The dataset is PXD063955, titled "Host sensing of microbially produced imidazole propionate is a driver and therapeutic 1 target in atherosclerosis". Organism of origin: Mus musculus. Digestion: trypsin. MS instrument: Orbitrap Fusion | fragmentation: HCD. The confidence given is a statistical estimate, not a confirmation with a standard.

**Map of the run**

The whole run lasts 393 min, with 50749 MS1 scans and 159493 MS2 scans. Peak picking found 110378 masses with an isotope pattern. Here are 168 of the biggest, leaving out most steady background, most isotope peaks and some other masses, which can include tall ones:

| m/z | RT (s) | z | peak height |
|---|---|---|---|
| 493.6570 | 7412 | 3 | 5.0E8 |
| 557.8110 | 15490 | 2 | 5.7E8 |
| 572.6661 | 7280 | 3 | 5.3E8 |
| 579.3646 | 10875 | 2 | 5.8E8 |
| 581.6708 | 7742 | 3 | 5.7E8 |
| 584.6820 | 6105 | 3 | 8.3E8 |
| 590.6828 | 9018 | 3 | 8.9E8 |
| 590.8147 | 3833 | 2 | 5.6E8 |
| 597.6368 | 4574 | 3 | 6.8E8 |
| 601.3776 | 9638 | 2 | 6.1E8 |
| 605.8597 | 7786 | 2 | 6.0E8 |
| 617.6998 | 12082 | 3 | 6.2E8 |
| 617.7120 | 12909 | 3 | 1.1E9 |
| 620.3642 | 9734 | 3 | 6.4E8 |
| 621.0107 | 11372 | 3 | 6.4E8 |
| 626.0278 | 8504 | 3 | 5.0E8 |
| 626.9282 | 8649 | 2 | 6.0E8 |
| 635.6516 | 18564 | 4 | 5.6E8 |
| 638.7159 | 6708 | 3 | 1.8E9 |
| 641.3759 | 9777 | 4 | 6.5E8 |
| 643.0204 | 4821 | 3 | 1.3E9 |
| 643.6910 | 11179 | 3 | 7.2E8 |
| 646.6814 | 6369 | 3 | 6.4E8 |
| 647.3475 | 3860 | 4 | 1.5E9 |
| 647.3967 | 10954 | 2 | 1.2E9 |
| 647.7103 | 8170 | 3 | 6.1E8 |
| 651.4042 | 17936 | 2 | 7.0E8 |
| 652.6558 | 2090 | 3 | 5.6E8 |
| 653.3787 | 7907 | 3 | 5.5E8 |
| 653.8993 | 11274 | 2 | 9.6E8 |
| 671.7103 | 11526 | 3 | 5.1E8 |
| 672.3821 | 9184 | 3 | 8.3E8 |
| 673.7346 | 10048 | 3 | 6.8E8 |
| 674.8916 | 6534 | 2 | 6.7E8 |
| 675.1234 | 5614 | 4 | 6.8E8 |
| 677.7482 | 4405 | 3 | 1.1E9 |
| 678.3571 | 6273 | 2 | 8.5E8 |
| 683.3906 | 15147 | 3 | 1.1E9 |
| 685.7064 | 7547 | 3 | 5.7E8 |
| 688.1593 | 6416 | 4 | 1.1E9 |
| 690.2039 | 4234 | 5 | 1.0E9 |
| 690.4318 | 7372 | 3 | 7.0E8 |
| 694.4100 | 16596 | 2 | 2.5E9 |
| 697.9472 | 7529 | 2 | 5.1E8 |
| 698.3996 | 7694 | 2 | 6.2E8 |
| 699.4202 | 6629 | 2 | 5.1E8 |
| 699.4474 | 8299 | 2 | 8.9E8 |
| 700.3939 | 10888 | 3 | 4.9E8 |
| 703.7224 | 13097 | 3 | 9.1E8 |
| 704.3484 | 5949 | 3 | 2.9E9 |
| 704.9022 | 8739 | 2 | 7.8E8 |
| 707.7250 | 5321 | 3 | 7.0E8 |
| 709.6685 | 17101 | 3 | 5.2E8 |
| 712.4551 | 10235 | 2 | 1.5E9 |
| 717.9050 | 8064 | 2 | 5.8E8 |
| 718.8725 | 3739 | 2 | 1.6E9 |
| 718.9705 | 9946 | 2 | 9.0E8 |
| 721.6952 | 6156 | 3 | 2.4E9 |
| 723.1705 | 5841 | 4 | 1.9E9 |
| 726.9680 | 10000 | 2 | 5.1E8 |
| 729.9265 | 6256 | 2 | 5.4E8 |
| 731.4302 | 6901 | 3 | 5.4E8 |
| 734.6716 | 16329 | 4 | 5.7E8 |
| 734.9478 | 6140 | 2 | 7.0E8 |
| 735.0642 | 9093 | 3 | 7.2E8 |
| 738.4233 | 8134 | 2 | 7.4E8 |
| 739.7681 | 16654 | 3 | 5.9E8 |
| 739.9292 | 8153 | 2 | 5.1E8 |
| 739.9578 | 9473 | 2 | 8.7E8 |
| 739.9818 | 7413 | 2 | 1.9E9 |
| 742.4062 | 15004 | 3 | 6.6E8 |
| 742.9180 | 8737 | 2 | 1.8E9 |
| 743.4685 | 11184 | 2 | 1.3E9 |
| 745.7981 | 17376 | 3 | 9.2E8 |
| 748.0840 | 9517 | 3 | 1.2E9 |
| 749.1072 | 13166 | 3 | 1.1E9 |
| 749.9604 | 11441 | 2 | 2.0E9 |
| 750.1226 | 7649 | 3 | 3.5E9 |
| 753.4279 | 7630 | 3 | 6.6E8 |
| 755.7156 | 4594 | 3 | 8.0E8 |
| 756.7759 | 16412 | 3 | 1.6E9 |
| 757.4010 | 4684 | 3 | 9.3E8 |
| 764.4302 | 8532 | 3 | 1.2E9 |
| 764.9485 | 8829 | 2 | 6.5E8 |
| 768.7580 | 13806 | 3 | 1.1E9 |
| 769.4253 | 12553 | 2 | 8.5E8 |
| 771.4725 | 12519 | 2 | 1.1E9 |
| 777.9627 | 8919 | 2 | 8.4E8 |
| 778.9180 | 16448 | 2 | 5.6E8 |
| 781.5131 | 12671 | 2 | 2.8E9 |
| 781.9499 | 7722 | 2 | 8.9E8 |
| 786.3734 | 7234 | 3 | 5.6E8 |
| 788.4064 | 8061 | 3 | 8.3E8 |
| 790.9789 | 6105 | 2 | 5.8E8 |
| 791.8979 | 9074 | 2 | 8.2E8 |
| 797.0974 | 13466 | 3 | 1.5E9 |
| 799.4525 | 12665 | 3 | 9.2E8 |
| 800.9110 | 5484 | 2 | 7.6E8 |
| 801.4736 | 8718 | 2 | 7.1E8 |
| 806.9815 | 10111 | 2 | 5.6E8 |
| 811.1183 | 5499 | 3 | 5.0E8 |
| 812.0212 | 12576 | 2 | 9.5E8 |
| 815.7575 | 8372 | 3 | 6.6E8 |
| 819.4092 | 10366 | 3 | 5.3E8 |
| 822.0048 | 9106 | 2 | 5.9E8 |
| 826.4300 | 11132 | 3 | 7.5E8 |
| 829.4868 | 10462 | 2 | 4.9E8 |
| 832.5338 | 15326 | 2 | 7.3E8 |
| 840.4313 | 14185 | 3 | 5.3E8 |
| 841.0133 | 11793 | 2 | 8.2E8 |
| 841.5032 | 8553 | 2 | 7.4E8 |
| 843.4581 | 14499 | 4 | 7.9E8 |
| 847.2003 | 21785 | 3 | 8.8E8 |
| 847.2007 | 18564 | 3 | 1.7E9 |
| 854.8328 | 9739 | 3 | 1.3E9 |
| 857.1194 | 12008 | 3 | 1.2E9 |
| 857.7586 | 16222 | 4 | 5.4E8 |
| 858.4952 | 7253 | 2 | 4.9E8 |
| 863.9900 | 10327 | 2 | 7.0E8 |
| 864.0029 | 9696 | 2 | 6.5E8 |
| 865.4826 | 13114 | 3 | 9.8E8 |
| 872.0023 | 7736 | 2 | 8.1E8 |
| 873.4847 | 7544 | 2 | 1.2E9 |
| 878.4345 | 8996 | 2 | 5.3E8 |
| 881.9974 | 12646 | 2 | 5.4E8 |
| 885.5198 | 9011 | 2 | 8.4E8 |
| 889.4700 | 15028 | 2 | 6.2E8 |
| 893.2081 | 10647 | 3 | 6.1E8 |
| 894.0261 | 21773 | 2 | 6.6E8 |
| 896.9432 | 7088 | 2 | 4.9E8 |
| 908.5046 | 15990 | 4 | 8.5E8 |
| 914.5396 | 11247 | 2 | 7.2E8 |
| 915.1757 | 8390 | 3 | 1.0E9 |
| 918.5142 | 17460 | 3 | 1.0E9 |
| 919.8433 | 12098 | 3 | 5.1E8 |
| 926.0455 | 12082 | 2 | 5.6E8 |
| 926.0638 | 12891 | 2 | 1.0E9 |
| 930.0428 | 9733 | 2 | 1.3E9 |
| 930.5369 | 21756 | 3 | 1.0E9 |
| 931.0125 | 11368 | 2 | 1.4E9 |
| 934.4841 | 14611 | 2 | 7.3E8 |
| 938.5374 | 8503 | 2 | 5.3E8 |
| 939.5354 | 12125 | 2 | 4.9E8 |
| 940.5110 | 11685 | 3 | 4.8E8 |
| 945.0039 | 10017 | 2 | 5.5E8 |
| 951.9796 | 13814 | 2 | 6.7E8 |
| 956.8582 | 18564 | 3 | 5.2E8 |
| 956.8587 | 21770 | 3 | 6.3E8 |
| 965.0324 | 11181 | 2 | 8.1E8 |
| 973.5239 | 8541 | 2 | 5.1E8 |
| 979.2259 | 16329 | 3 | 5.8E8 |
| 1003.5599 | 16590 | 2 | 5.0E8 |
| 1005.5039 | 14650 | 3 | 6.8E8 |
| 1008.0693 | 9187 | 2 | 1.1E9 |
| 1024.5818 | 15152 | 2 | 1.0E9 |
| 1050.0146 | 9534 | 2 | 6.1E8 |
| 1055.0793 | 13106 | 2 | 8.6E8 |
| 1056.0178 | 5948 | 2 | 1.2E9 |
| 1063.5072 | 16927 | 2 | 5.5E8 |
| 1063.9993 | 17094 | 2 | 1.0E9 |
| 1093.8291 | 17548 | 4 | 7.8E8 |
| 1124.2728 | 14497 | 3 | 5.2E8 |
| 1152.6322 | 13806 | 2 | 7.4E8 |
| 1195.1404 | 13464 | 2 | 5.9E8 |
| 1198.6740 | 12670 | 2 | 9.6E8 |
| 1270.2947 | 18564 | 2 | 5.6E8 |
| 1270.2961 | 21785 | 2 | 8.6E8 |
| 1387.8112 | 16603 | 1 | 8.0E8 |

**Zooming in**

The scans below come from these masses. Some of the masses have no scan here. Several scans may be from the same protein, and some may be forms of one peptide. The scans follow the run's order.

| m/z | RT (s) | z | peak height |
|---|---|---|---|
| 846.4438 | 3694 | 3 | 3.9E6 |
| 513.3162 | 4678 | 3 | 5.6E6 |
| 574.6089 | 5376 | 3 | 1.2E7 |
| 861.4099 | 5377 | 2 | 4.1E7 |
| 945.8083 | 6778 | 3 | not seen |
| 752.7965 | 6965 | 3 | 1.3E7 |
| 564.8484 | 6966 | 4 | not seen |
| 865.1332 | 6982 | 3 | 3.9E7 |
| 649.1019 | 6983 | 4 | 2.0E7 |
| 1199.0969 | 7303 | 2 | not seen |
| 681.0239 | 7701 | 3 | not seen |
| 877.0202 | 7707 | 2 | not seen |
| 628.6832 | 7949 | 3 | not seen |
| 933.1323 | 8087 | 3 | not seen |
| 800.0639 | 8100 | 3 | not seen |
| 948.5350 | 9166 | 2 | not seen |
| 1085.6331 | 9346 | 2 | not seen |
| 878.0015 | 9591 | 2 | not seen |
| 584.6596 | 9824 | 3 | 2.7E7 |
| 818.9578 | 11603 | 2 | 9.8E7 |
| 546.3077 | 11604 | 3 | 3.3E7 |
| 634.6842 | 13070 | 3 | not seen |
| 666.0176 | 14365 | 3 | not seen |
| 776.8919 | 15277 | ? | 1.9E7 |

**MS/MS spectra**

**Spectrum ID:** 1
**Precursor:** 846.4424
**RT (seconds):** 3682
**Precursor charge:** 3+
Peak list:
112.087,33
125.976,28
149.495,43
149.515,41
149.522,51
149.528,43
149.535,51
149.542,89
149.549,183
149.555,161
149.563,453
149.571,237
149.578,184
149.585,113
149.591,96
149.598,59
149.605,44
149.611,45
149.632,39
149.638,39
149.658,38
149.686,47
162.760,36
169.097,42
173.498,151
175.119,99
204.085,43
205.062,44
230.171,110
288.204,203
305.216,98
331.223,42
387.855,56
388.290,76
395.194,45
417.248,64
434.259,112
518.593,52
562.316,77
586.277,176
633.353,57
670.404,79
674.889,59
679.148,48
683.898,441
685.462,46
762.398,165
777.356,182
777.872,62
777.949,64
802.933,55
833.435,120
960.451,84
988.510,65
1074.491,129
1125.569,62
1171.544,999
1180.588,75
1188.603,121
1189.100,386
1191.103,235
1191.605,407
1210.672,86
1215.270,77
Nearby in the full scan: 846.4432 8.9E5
Fragment matches: y1 at 175.12 | y2 at 288.20 | y3 at 417.25 | y6 at 777.36 | y9 at 1074.49 | y10 at 1171.54 | y10(2+) at 586.28 | y15(2+) at 988.51 | b1 at 434.26 | b2 at 562.32 | b3 at 633.35 | b4 at 762.40 | b5 at 833.44 | b7(2+) at 683.90 | b15(2+) at 1125.57 | b7-H2O(2+) at 674.89 | int PPAE at 395.19 | R-NH3 immonium at 112.09 | tag ion at 305.22
Proposed peptides:
  [TMTpro]-EQAEATK[TMTpro]PPAEAC[Carbamidomethyl]EELR, very high
Source protein: Ankycorbin (Rai14, Q9EP71)

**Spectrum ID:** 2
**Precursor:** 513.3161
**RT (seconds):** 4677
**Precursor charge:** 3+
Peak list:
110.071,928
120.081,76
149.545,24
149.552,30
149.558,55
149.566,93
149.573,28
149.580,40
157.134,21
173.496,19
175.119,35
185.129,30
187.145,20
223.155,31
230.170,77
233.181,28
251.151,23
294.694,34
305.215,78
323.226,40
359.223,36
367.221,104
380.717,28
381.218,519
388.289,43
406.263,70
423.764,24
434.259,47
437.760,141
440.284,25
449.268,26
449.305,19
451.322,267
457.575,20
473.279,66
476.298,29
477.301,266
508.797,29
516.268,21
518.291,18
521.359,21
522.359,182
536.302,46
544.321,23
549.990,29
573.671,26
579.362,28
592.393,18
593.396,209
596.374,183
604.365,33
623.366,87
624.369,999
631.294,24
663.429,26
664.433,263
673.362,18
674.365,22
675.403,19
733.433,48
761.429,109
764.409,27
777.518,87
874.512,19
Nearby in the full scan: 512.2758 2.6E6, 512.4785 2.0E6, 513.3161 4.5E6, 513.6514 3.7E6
Fragment matches: y1 at 451.32 | y2 at 522.36 | y3 at 593.40 | y4 at 664.43 | y5 at 777.52 | b1 at 406.26 | b2 at 477.30 | b3 at 624.37 | b4 at 761.43 | b4(2+) at 381.22 | b5 at 874.51 | b5(2+) at 437.76 | b6(2+) at 473.28 | b7(2+) at 508.80 | b8(2+) at 544.32 | a2 at 449.31 | a3 at 596.37 | a4 at 733.43 | int LA-CO at 157.13 | int LA at 185.13 | int HL-CO at 223.16 | int HL at 251.15 | H immonium at 110.07 | F immonium at 120.08 | tag ion at 305.22
Proposed peptides:
  [TMTpro]-TAFHLAAAK[TMTpro], very high
Source protein: Ankycorbin (Rai14, Q9EP71)

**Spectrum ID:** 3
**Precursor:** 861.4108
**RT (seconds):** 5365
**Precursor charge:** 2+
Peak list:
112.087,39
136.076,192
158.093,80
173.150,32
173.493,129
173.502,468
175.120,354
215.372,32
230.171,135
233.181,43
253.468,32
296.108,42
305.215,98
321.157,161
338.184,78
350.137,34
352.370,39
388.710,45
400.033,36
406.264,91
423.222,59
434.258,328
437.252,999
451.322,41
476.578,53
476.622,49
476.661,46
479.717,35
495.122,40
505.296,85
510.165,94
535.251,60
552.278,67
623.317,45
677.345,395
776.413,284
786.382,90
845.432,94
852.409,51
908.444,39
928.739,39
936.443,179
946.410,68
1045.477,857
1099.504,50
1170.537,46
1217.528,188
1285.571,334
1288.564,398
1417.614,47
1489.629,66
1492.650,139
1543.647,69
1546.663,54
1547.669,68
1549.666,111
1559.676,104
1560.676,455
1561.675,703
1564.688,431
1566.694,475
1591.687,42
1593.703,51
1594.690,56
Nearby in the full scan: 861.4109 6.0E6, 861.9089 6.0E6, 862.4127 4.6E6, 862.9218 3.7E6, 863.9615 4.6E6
Fragment matches: y1 at 175.12 | y2 at 338.18 | y3 at 437.25 | y4 at 552.28 | y5 at 623.32 | y6 at 786.38 | y7 at 946.41 | y8 at 1045.48 | y10 at 1217.53 | y11 at 1288.56 | b1 at 434.26 | b2 at 505.30 | b4 at 677.35 | b5 at 776.41 | b6 at 936.44 | b7 at 1099.50 | b8 at 1170.54 | b9 at 1285.57 | y1-NH3 at 158.09 | y2-NH3 at 321.16 | y4-NH3 at 535.25 | a1 at 406.26 | a6 at 908.44 | precursor-H2O(2+) at 852.41 | int YAD at 350.14 | int C[Carbamidomethyl]YAD at 510.17 | R-NH3 immonium at 112.09 | Y immonium at 136.08 | tag ion at 305.22
Proposed peptides:
  [TMTpro]-EAGDVC[Carbamidomethyl]YADVYR, very high
Source protein: Serine/arginine-rich splicing factor 1 (Srsf1, Q6PDM2)

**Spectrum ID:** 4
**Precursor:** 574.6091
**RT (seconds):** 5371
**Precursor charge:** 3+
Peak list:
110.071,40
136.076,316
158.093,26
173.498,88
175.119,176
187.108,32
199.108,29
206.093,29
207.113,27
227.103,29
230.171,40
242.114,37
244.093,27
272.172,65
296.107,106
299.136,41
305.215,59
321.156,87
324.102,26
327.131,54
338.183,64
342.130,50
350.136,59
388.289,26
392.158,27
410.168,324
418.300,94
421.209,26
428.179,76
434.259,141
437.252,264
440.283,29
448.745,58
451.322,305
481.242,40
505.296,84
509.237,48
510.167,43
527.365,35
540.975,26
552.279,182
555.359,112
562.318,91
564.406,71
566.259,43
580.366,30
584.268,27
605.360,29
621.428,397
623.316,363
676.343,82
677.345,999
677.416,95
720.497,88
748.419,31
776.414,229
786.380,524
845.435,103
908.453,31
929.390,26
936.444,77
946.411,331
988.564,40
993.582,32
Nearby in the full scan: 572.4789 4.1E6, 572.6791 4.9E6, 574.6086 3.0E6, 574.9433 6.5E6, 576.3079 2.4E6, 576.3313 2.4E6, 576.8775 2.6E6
Same neutral mass as scan 3, at another charge and at about the same time. The peaks in common include scan 3's b6, y1, y2, y3, y4, y5, y6 and y7.
Fragment matches: y1 at 175.12 | y2 at 338.18 | y3 at 437.25 | y4 at 552.28 | y5 at 623.32 | y6 at 786.38 | y7 at 946.41 | b1 at 434.26 | b2 at 505.30 | b3 at 562.32 | b4 at 677.35 | b5 at 776.41 | b6 at 936.44 | y1-NH3 at 158.09 | y2-NH3 at 321.16 | y7-NH3 at 929.39 | a5 at 748.42 | a6 at 908.45 | int AGD at 244.09 | int C[Carbamidomethyl]Y-CO at 296.11 | int C[Carbamidomethyl]Y at 324.10 | int YAD at 350.14 | int C[Carbamidomethyl]YAD at 510.17 | Y immonium at 136.08 | tag ion at 305.22
Proposed peptides:
  [TMTpro]-EAGDVC[Carbamidomethyl]YADVYR, very high
Source protein: Serine/arginine-rich splicing factor 1 (Srsf1, Q6PDM2)

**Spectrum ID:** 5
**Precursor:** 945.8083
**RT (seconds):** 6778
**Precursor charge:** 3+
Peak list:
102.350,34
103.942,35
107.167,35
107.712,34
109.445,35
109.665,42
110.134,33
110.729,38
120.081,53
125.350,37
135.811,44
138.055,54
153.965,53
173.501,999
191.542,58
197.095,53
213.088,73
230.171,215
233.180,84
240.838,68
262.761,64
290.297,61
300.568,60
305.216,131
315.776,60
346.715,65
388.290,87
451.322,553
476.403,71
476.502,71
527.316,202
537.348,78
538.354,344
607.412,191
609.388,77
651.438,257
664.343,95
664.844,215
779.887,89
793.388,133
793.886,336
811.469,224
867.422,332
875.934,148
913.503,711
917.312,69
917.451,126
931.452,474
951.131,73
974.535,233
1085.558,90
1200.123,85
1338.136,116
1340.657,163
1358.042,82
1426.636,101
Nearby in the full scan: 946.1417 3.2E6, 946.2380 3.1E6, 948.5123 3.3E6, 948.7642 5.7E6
Fragment matches: y1 at 451.32 | y2 at 538.35 | y3 at 651.44 | y4 at 811.47 | y5 at 974.54 | b4(2+) at 527.32 | b6(2+) at 664.84 | b8(2+) at 793.89 | b9(2+) at 867.42 | b10(2+) at 931.45 | y6-NH3 at 1085.56 | F immonium at 120.08 | tag ion at 305.22
Proposed peptides:
  [TMTpro]-SK[TMTpro]NDC[Carbamidomethyl]DEEFQYC[Carbamidomethyl]LSK[TMTpro], very high
Source protein: Group XIIA secretory phospholipase A2 (Pla2g12a, Q9EPR2)

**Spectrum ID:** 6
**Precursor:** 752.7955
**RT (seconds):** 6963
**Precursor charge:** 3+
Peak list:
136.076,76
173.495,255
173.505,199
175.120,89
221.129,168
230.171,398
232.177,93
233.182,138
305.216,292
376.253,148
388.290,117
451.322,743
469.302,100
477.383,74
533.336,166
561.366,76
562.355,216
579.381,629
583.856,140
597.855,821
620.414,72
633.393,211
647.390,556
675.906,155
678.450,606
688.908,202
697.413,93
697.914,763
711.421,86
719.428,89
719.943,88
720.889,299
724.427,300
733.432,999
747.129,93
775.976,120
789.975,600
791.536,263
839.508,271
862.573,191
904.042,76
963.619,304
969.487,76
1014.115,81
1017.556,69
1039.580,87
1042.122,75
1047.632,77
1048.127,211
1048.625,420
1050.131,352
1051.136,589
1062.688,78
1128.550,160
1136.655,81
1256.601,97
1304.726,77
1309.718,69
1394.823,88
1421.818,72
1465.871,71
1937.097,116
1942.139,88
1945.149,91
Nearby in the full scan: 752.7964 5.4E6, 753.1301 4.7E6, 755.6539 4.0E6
Fragment matches: y1 at 451.32 | y2 at 579.38 | y3 at 678.45 | y4 at 791.54 | y5 at 862.57 | y6 at 963.62 | y7 at 1062.69 | b1 at 376.25 | b3(2+) at 469.30 | b4(2+) at 533.34 | b5(2+) at 597.86 | b6(2+) at 647.39 | b7 at 1394.82 | b7(2+) at 697.91 | b8 at 1465.87 | b8(2+) at 733.43 | b9(2+) at 789.98 | b10(2+) at 839.51 | y2-NH3 at 562.36 | b4-NH3 at 1048.63 | b7-H2O(2+) at 688.91 | b8-H2O(2+) at 724.43 | precursor-NH3(3+) at 747.13 | tag ion at 305.22
Proposed peptides:
  [TMTpro]-AK[TMTpro]EQEVTALVQK[TMTpro], very high
Source protein: Ankycorbin (Rai14, Q9EP71)

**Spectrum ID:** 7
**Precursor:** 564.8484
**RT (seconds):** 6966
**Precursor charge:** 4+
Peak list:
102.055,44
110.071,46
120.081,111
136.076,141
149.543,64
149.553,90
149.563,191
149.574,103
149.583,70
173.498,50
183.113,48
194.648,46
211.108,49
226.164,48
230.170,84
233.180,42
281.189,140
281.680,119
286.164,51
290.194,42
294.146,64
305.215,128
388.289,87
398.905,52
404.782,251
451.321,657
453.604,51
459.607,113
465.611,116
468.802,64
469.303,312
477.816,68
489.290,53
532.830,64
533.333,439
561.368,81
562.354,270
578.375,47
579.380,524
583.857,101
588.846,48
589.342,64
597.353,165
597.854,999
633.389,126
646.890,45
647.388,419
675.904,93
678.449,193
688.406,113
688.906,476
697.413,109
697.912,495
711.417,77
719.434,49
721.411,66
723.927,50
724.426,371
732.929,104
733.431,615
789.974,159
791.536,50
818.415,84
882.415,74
The same neutral mass as scan 6, at another charge and at about the same time. The peaks in common include that scan's b6(2+), b7(2+), b8(2+), b9(2+), y1, y2, y3 and y4.
Fragment matches: y1 at 451.32 | y1(2+) at 226.16 | y2 at 579.38 | y2(2+) at 290.19 | y3 at 678.45 | y4 at 791.54 | b2(2+) at 404.78 | b3(2+) at 469.30 | b4(2+) at 533.33 | b5(2+) at 597.85 | b6(2+) at 647.39 | b7(2+) at 697.91 | b8(2+) at 733.43 | b9(2+) at 789.97 | y2-H2O at 561.37 | y2-NH3 at 562.35 | y2-NH3(2+) at 281.68 | b5-H2O(2+) at 588.85 | b5-NH3(2+) at 589.34 | b7-H2O(2+) at 688.91 | b8-H2O(2+) at 724.43 | E immonium at 102.06 | tag ion at 305.22
Proposed peptides:
  [TMTpro]-AK[TMTpro]EQEVTALVQK[TMTpro], very high
Source protein: Ankycorbin (Rai14, Q9EP71)

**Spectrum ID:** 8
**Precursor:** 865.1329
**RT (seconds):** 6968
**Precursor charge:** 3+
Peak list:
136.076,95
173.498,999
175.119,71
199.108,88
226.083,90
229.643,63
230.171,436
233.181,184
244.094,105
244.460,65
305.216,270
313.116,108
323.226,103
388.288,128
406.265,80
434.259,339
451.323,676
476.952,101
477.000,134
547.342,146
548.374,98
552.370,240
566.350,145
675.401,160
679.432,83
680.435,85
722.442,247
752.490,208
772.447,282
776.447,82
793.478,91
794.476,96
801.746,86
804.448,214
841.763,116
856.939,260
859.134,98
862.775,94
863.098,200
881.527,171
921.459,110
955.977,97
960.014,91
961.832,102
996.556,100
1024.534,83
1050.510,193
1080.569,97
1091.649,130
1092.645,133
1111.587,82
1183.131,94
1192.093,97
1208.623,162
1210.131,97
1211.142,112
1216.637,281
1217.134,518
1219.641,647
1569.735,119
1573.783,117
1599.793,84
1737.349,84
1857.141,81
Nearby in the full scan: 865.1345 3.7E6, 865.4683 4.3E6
Fragment matches: y1 at 451.32 | y2 at 552.37 | y4 at 752.49 | y5 at 881.53 | y6 at 996.56 | y7 at 1111.59 | y8(2+) at 772.45 | y11(2+) at 960.01 | y13(2+) at 1080.57 | b1 at 434.26 | b2 at 547.34 | b3 at 675.40 | b4 at 804.45 | b6 at 1050.51 | b9(2+) at 856.94 | b10(2+) at 921.46 | b11-H2O(2+) at 955.98 | a1 at 406.27 | a4 at 776.45 | precursor-H2O(3+) at 859.13 | tag ion at 305.22
Proposed peptides:
  [TMTpro]-ELQEMDK[TMTpro]DDESLTK[TMTpro], very high
Source protein: Rho GDP-dissociation inhibitor 2 (Arhgdib, Q61599)

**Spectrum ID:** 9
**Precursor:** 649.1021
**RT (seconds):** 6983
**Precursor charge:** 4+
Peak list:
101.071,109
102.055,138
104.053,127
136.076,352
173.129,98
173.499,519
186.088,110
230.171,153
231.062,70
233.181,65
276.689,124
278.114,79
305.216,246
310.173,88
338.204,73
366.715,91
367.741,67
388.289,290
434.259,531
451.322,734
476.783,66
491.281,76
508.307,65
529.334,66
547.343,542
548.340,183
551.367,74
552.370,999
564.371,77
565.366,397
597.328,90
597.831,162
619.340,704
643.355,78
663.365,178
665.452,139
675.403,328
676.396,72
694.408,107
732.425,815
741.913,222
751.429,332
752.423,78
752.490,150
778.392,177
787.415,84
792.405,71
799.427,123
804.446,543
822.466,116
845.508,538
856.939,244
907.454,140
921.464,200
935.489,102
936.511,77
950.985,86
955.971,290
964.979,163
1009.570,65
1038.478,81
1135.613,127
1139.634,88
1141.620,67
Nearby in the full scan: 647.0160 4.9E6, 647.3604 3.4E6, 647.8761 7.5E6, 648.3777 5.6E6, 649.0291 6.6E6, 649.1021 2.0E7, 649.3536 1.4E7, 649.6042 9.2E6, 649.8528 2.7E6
The same neutral mass as scan 8, in a different charge state and at about the same time. The peaks in common include that scan's b2, b3, b4, b9(2+), b10(2+), y1, y2 and y4.
Fragment matches: y1 at 451.32 | y2 at 552.37 | y2(2+) at 276.69 | y3 at 665.45 | y4 at 752.49 | y10(3+) at 597.33 | b1 at 434.26 | b2 at 547.34 | b3 at 675.40 | b4 at 804.45 | b5 at 935.49 | b7(2+) at 741.91 | b8(2+) at 799.43 | b9(2+) at 856.94 | b10(2+) at 921.46 | b11(2+) at 964.98 | y4-H2O(2+) at 367.74 | b2-H2O at 529.33 | b4-NH3 at 787.42 | b11-H2O(2+) at 955.97 | int DD at 231.06 | int DK[TMTpro] at 548.34 | int DK[TMTpro]D at 663.37 | int DK[TMTpro]DD at 778.39 | int K[TMTpro]DDE at 792.41 | Q immonium at 101.07 | E immonium at 102.06 | M immonium at 104.05 | tag ion at 305.22
Proposed peptides:
  [TMTpro]-ELQEMDK[TMTpro]DDESLTK[TMTpro], very high
Source protein: Rho GDP-dissociation inhibitor 2 (Arhgdib, Q61599)
Likely co-fragmented peptide: [TMTpro]-DAQILYNAGENK[TMTpro] (3+), giving b2 at 491.28 | y2 at 565.37 | b3 at 619.34 | y3 at 694.41 | b4 at 732.43 | y4 at 751.43 | y5 at 822.47 | b5 at 845.51 | y6 at 936.51

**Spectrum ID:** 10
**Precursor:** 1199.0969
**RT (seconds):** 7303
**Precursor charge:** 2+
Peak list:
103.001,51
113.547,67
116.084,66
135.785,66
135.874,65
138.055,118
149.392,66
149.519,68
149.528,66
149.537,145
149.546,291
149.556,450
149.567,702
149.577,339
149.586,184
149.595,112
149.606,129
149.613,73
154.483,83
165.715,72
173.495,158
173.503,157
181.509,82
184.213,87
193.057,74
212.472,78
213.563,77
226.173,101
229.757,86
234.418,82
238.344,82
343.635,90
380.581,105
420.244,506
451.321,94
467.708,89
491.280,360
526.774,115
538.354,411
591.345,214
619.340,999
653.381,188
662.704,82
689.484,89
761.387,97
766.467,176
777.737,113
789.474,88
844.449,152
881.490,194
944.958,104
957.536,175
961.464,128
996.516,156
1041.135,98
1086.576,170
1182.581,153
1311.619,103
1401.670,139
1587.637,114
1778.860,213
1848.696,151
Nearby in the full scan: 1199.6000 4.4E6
Fragment matches: y1 at 451.32 | y2 at 538.35 | y3 at 653.38 | y4 at 766.47 | y5 at 881.49 | y6 at 996.52 | y8 at 1182.58 | y9 at 1311.62 | y13 at 1778.86 | b1 at 420.24 | b2 at 491.28 | b3 at 619.34 | b5 at 844.45 | b6 at 957.54 | b7 at 1086.58 | b10 at 1401.67 | y14-H2O(2+) at 944.96 | a3 at 591.35
Proposed peptides:
  [TMTpro]-DAQPQLEEADDDLDSK[TMTpro], very high
Source protein: Rho GDP-dissociation inhibitor 2 (Arhgdib, Q61599)

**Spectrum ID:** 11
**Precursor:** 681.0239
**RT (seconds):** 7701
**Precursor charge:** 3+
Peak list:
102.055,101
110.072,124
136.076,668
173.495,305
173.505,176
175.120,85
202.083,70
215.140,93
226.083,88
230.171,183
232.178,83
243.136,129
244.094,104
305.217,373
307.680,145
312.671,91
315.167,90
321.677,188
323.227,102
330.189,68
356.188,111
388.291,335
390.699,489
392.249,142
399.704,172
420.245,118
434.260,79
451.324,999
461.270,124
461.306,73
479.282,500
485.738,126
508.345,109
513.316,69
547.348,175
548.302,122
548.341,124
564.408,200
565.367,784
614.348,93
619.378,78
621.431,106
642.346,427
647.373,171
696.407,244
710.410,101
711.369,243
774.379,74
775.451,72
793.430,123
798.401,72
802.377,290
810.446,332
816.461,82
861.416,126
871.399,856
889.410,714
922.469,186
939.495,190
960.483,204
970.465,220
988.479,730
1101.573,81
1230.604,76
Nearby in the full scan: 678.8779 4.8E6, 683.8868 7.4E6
Fragment matches: y1 at 451.32 | y2 at 565.37 | y3 at 696.41 | y4 at 810.45 | y5 at 939.50 | b1 at 392.25 | b2 at 479.28 | b3 at 642.35 | b4 at 802.38 | b5 at 889.41 | b6 at 988.48 | b7 at 1101.57 | b8 at 1230.60 | y2-NH3 at 548.34 | y4-NH3 at 793.43 | y5-NH3 at 922.47 | b2-H2O at 461.27 | b5-H2O at 871.40 | b6-H2O at 970.47 | a3 at 614.35 | a4 at 774.38 | a5 at 861.42 | a6 at 960.48 | int IE-CO at 215.14 | int EN-H2O at 226.08 | int IE at 243.14 | int EN at 244.09 | E immonium at 102.06 | Y immonium at 136.08 | tag ion at 305.22
Proposed peptides:
  [TMTpro]-SSYC[Carbamidomethyl]SVIENMNK[TMTpro] as its M+1 isotope, high
Source protein: Ankycorbin (Rai14, Q9EP71)

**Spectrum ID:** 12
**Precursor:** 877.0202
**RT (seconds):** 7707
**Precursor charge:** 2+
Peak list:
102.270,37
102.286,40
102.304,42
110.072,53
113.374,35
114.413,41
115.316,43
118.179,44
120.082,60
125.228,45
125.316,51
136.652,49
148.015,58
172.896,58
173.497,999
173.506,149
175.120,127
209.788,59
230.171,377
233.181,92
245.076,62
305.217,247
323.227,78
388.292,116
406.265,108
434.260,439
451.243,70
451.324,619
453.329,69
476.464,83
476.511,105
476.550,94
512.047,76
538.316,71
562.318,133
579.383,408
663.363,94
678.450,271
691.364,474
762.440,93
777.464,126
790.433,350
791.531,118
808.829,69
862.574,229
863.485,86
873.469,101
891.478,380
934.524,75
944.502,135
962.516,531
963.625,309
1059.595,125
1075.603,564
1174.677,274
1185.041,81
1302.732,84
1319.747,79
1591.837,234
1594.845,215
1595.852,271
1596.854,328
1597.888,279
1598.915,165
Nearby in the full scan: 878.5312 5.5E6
Compared with scan 7, the neutral mass is about 503.34 Da lighter. The peaks in common include that scan's y1, y2, y3 and y4.
Fragment matches: y1 at 451.32 | y2 at 579.38 | y3 at 678.45 | y4 at 791.53 | y5 at 862.57 | y6 at 963.63 | b1 at 434.26 | b2 at 562.32 | b3 at 691.36 | b4 at 790.43 | b5 at 891.48 | b6 at 962.52 | b7 at 1075.60 | b8 at 1174.68 | b9 at 1302.73 | b5-H2O at 873.47 | b6-H2O at 944.50 | a1 at 406.27 | a3 at 663.36 | a4 at 762.44 | a5 at 863.49 | a6 at 934.52 | tag ion at 305.22
Proposed peptides:
  [TMTpro]-EQEVTALVQK[TMTpro], very high
Source protein: Ankycorbin (Rai14, Q9EP71)

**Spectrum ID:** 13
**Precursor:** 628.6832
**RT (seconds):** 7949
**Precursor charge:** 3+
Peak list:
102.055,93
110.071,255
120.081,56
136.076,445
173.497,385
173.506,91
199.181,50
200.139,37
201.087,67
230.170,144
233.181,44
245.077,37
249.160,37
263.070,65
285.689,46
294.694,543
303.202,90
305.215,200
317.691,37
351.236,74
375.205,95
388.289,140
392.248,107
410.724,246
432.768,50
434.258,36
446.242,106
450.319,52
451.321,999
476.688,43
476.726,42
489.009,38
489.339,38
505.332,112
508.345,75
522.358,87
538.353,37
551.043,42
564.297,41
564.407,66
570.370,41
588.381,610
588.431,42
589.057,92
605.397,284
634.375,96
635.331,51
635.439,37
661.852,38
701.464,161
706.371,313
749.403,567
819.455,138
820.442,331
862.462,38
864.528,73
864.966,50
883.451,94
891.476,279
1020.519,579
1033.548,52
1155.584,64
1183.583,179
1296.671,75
Fragment matches: y1 at 451.32 | y2 at 588.38 | y2(2+) at 294.69 | y3 at 701.46 | y3(2+) at 351.24 | y4 at 864.53 | y4(2+) at 432.77 | b1 at 392.25 | b2 at 505.33 | b3 at 634.38 | b4 at 749.40 | b5 at 820.44 | b6 at 891.48 | b7 at 1020.52 | b8 at 1183.58 | b9 at 1296.67 | y2-H2O at 570.37 | a8 at 1155.58 | int AE at 201.09 | int ED at 245.08 | E immonium at 102.06 | H immonium at 110.07 | Y immonium at 136.08 | tag ion at 305.22
Proposed peptides:
  [TMTpro]-SLEDAAEYIHK[TMTpro], very high
Source protein: Ankycorbin (Rai14, Q9EP71)

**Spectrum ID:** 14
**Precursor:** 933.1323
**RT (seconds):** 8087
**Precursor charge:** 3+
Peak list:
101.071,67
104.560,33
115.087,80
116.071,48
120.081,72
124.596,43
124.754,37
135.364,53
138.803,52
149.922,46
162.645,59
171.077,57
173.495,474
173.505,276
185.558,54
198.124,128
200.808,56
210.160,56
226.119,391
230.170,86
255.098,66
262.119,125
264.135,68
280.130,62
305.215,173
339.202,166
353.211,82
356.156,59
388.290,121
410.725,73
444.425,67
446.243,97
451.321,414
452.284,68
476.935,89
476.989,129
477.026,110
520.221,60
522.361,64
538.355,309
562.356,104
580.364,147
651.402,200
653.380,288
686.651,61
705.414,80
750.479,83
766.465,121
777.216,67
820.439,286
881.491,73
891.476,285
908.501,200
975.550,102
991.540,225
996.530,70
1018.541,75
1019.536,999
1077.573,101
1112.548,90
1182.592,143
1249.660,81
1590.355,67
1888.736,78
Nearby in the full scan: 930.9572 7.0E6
Relative to scan 10, the neutral mass is about 400.20 Da heavier. Shared peaks include that scan's y1, y2, y3, y4, y5, y6 and y8. Moved by the same mass: scan 10's b1 to 820.44 (b4 here), b2 to 891.48 (b5 here), b3 to 1019.54 (b6 here).
Fragment matches: y1 at 451.32 | y2 at 538.36 | y3 at 653.38 | y4 at 766.47 | y5 at 881.49 | y6 at 996.53 | y8 at 1182.59 | b3 at 705.41 | b3(2+) at 353.21 | b4 at 820.44 | b4(2+) at 410.73 | b5 at 891.48 | b5(2+) at 446.24 | b6 at 1019.54 | b2-H2O at 255.10 | a1 at 116.07 | a6 at 991.54 | int PQL at 339.20 | Q immonium at 101.07 | tag ion at 305.22
Proposed peptides:
  [Acetyl]-TEK[TMTpro]DAQPQLEEADDDLDSK[TMTpro], very high
Source protein: Rho GDP-dissociation inhibitor 2 (Arhgdib, Q61599)

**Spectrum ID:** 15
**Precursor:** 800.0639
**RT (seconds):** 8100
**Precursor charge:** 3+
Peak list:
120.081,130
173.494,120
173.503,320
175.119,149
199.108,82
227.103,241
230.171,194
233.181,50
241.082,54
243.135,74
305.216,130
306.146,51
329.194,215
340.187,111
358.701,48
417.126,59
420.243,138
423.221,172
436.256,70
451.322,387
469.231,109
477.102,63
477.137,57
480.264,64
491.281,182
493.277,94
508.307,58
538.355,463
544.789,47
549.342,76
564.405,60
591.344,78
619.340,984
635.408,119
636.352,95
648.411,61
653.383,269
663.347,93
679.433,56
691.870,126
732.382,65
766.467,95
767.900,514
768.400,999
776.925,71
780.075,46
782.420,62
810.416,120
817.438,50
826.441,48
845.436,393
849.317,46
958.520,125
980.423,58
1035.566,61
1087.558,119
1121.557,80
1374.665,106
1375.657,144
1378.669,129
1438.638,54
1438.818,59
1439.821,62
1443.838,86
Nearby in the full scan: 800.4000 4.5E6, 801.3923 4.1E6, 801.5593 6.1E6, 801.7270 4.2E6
Against scan 10, this peptide measures about 0.99 Da heavier. The peaks in common include scan 10's b1, b2, b3, y1, y2, y3 and y4. Moved by the same mass: scan 10's b5 to 845.44, b6 to 958.52, b7 to 1087.56.
Fragment matches: y1 at 451.32 | y2 at 538.36 | y3 at 653.38 | y4 at 766.47 | b1 at 420.24 | b2 at 491.28 | b3 at 619.34 | b5 at 845.44 | b6 at 958.52 | b7 at 1087.56 | y3-NH3 at 636.35 | a3 at 591.34 | a5 at 817.44 | int PQ[Deamidated]L at 340.19 | int ADDD at 417.13 | int PQ[Deamidated]LE at 469.23 | tag ion at 305.22
Proposed peptides:
  [TMTpro]-DAQPQ[Deamidated]LEEADDDLDSK[TMTpro], very high
Source protein: Rho GDP-dissociation inhibitor 2 (Arhgdib, Q61599)

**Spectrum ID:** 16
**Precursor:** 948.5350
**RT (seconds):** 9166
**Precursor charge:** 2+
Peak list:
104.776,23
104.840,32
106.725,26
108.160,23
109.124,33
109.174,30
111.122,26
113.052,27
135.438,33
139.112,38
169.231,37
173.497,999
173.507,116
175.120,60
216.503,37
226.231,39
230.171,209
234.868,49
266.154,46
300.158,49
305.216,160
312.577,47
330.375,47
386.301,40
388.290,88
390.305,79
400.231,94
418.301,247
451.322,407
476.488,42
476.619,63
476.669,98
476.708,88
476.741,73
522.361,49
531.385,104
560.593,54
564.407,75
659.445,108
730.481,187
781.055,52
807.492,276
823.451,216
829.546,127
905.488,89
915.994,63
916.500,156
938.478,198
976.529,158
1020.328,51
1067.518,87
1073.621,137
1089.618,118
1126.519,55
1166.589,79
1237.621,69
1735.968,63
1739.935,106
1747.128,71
Fragment matches: y1 at 451.32 | y5 at 823.45 | y6 at 938.48 | y7 at 1067.52 | y8 at 1166.59 | y9 at 1237.62 | b1 at 418.30 | b2 at 531.39 | b3 at 659.45 | b4 at 730.48 | b5 at 829.55 | b7 at 1073.62 | a1 at 390.31 | int AVE at 300.16 | tag ion at 305.22
Proposed peptides:
  [TMTpro]-LLQAVEN[Deamidated]GDAEK[TMTpro], very high
Source protein: Ankycorbin (Rai14, Q9EP71)

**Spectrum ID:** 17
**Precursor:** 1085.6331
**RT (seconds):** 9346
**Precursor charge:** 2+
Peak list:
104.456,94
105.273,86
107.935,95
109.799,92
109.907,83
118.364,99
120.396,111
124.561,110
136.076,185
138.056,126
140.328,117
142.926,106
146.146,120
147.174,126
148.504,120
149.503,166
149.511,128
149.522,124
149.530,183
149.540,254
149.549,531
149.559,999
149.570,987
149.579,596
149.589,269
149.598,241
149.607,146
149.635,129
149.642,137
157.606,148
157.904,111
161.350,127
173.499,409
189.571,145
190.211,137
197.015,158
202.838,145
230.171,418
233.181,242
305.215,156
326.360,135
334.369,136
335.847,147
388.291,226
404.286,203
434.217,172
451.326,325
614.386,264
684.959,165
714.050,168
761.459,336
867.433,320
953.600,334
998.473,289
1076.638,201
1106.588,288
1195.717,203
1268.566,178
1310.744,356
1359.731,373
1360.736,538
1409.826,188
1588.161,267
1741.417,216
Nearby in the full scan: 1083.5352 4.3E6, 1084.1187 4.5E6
Fragment matches: y1 at 451.33 | y2 at 614.39 | y3 at 761.46 | b3 at 953.60 | b5 at 1195.72 | b6 at 1310.74 | b7 at 1409.83 | precursor-H2O(2+) at 1076.64 | Y immonium at 136.08 | tag ion at 305.22
Proposed peptides:
  [TMTpro]-TK[TMTpro]DIEDVFYK[TMTpro], very high
Source protein: Serine/arginine-rich splicing factor 1 (Srsf1, Q6PDM2)

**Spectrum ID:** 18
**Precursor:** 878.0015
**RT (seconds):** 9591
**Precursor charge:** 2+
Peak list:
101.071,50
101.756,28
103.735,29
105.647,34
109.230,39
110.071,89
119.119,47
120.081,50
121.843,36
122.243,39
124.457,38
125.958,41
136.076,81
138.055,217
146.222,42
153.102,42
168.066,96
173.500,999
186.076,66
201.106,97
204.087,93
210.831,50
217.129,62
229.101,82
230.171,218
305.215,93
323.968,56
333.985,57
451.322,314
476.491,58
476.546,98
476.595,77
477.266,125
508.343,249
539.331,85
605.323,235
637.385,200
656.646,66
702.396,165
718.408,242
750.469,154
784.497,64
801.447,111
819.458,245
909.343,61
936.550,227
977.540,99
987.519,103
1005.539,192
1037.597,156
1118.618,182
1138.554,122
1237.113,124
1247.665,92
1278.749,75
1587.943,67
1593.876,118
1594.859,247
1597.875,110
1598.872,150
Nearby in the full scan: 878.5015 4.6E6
Fragment matches: y1 at 451.32 | y2 at 508.34 | y3 at 637.39 | y4 at 750.47 | y5 at 936.55 | y6 at 1037.60 | y8 at 1278.75 | b2 at 477.27 | b3 at 605.32 | b4 at 718.41 | b5 at 819.46 | b6 at 1005.54 | b7 at 1118.62 | b8 at 1247.67 | b5-H2O at 801.45 | b6-H2O at 987.52 | a6 at 977.54 | Q immonium at 101.07 | tag ion at 305.22
Proposed peptides:
  [TMTpro]-GDQITWIEGK[TMTpro], very high
Source protein: Egl nine homolog 1 (Egln1, Q91YE3)

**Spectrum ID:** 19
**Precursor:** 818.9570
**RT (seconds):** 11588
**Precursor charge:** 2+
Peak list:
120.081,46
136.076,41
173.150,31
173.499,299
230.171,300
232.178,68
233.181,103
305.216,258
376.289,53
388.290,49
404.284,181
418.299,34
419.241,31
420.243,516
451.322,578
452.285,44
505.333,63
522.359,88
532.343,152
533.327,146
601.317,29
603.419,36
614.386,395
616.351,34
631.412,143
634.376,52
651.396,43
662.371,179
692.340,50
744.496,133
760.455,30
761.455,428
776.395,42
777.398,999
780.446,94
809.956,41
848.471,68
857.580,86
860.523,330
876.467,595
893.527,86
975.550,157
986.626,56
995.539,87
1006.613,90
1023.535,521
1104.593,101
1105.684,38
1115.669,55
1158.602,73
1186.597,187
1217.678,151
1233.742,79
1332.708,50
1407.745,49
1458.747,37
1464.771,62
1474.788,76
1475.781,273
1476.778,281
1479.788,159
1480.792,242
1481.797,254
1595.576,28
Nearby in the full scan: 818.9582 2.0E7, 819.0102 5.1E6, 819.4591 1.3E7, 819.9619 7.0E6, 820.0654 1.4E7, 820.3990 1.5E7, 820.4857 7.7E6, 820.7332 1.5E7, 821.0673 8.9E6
Relative to scan 17, the neutral mass is about 533.35 Da lighter. The peaks in common include scan 17's y1, y2 and y3. Shifted by that mass: scan 17's b3 to 420.24 (b1 here), b5 to 662.37 (b3 here), b6 to 777.40 (b4 here), b7 to 876.47 (b5 here).
Fragment matches: y1 at 451.32 | y2 at 614.39 | y3 at 761.46 | y4 at 860.52 | y5 at 975.55 | y6 at 1104.59 | y7 at 1217.68 | b1 at 420.24 | b2 at 533.33 | b3 at 662.37 | b4 at 777.40 | b5 at 876.47 | b6 at 1023.54 | b7 at 1186.60 | a2 at 505.33 | a3 at 634.38 | a5 at 848.47 | a6 at 995.54 | a7 at 1158.60 | precursor-H2O(2+) at 809.96 | F immonium at 120.08 | Y immonium at 136.08 | tag ion at 305.22
Proposed peptides:
  [TMTpro]-DIEDVFYK[TMTpro], very high
Source protein: Serine/arginine-rich splicing factor 1 (Srsf1, Q6PDM2)

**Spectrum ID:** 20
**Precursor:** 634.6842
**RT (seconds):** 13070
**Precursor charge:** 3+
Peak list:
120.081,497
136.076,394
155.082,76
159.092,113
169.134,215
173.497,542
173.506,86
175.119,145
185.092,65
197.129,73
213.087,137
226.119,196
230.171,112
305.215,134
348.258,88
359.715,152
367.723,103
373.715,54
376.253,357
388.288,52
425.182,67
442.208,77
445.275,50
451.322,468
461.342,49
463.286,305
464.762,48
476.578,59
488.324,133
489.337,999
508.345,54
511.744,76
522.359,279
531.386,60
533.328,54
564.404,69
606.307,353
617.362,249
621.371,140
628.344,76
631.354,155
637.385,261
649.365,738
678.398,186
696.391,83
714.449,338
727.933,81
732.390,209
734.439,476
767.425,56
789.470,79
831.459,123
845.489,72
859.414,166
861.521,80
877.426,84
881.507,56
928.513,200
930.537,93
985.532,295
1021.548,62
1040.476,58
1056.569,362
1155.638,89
Fragment matches: y1 at 451.32 | y2 at 522.36 | y3 at 637.39 | y4 at 734.44 | y4(2+) at 367.72 | y5 at 881.51 | b1 at 376.25 | b2 at 489.34 | b4 at 714.45 | b5 at 861.52 | b6 at 1021.55 | a1 at 348.26 | a2 at 461.34 | F immonium at 120.08 | tag ion at 305.22
Proposed peptides:
  [TMTpro]-AIPQFC[Carbamidomethyl]FPDAK[TMTpro], very high
Source protein: DENN domain-containing protein 2A (Dennd2a, Q8C4S8) (or a close relative)

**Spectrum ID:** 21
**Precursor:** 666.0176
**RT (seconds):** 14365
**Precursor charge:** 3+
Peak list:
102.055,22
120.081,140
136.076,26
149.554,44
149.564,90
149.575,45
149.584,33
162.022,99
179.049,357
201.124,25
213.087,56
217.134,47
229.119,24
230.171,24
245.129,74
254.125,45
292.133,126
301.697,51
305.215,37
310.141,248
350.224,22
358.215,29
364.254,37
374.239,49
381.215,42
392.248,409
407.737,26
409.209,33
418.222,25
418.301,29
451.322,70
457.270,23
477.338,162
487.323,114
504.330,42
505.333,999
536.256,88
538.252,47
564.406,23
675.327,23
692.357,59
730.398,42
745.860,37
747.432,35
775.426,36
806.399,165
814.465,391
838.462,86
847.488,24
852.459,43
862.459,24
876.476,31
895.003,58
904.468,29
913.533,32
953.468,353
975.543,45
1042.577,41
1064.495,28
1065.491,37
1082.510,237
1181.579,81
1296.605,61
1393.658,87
Fragment matches: no ion series assigned
Proposed peptides: not identified

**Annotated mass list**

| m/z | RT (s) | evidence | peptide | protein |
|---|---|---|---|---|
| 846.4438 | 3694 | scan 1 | [TMTpro]-EQAEATK[TMTpro]PPAEAC[Carbamidomethyl]EELR | Rai14 |
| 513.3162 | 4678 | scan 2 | [TMTpro]-TAFHLAAAK[TMTpro] | Rai14 |
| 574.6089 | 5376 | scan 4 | [TMTpro]-EAGDVC[Carbamidomethyl]YADVYR | Srsf1 |
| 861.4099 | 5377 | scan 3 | [TMTpro]-EAGDVC[Carbamidomethyl]YADVYR | Srsf1 |
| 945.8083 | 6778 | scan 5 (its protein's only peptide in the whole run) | [TMTpro]-SK[TMTpro]NDC[Carbamidomethyl]DEEFQYC[Carbamidomethyl]LSK[TMTpro] | Pla2g12a (rests on one peptide) |
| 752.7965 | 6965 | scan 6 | [TMTpro]-AK[TMTpro]EQEVTALVQK[TMTpro] | Rai14 |
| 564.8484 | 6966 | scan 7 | [TMTpro]-AK[TMTpro]EQEVTALVQK[TMTpro] | Rai14 |
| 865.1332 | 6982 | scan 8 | [TMTpro]-ELQEMDK[TMTpro]DDESLTK[TMTpro] | Arhgdib |
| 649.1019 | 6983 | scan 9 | [TMTpro]-ELQEMDK[TMTpro]DDESLTK[TMTpro] | Arhgdib |
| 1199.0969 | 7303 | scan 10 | [TMTpro]-DAQPQLEEADDDLDSK[TMTpro] | Arhgdib |
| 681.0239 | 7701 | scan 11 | [TMTpro]-SSYC[Carbamidomethyl]SVIENMNK[TMTpro] as its M+1 isotope | Rai14 |
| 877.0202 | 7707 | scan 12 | [TMTpro]-EQEVTALVQK[TMTpro] | Rai14 |
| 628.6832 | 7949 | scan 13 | [TMTpro]-SLEDAAEYIHK[TMTpro] | Rai14 |
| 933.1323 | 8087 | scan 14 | [Acetyl]-TEK[TMTpro]DAQPQLEEADDDLDSK[TMTpro] | Arhgdib |
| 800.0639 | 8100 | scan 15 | [TMTpro]-DAQPQ[Deamidated]LEEADDDLDSK[TMTpro] | Arhgdib |
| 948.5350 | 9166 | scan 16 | [TMTpro]-LLQAVEN[Deamidated]GDAEK[TMTpro] | Rai14 |
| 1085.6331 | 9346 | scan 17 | [TMTpro]-TK[TMTpro]DIEDVFYK[TMTpro] | Srsf1 |
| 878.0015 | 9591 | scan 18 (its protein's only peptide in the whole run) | [TMTpro]-GDQITWIEGK[TMTpro] | Egln1 (rests on one peptide) |
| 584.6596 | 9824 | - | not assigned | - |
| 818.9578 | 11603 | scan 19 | [TMTpro]-DIEDVFYK[TMTpro] | Srsf1 |
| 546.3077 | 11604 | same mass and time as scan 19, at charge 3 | [TMTpro]-DIEDVFYK[TMTpro] | Srsf1 |
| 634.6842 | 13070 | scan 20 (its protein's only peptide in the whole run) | [TMTpro]-AIPQFC[Carbamidomethyl]FPDAK[TMTpro] | Dennd2a (or a close relative) (rests on one peptide) |
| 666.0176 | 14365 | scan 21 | not assigned | - |
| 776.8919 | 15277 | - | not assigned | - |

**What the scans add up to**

- Scans 1, 2, 6, 7, 11, 12, 13 and 16: 7 peptides of Ankycorbin (Rai14, Q9EP71). These scans cover residues 23-34, 55-63, 564-592, 667-677 and 843-854 of its 979 residues.
- Scans 3, 4, 17 and 19: 3 peptides of Serine/arginine-rich splicing factor 1 (Srsf1, Q6PDM2). These scans cover residues 29-38 and 143-154 of its 248 residues.
- Scans 8, 9, 10, 14 and 15: 3 peptides of Rho GDP-dissociation inhibitor 2 (Arhgdib, Q61599). These scans cover residues 2-20 and 33-46 of its 200 residues.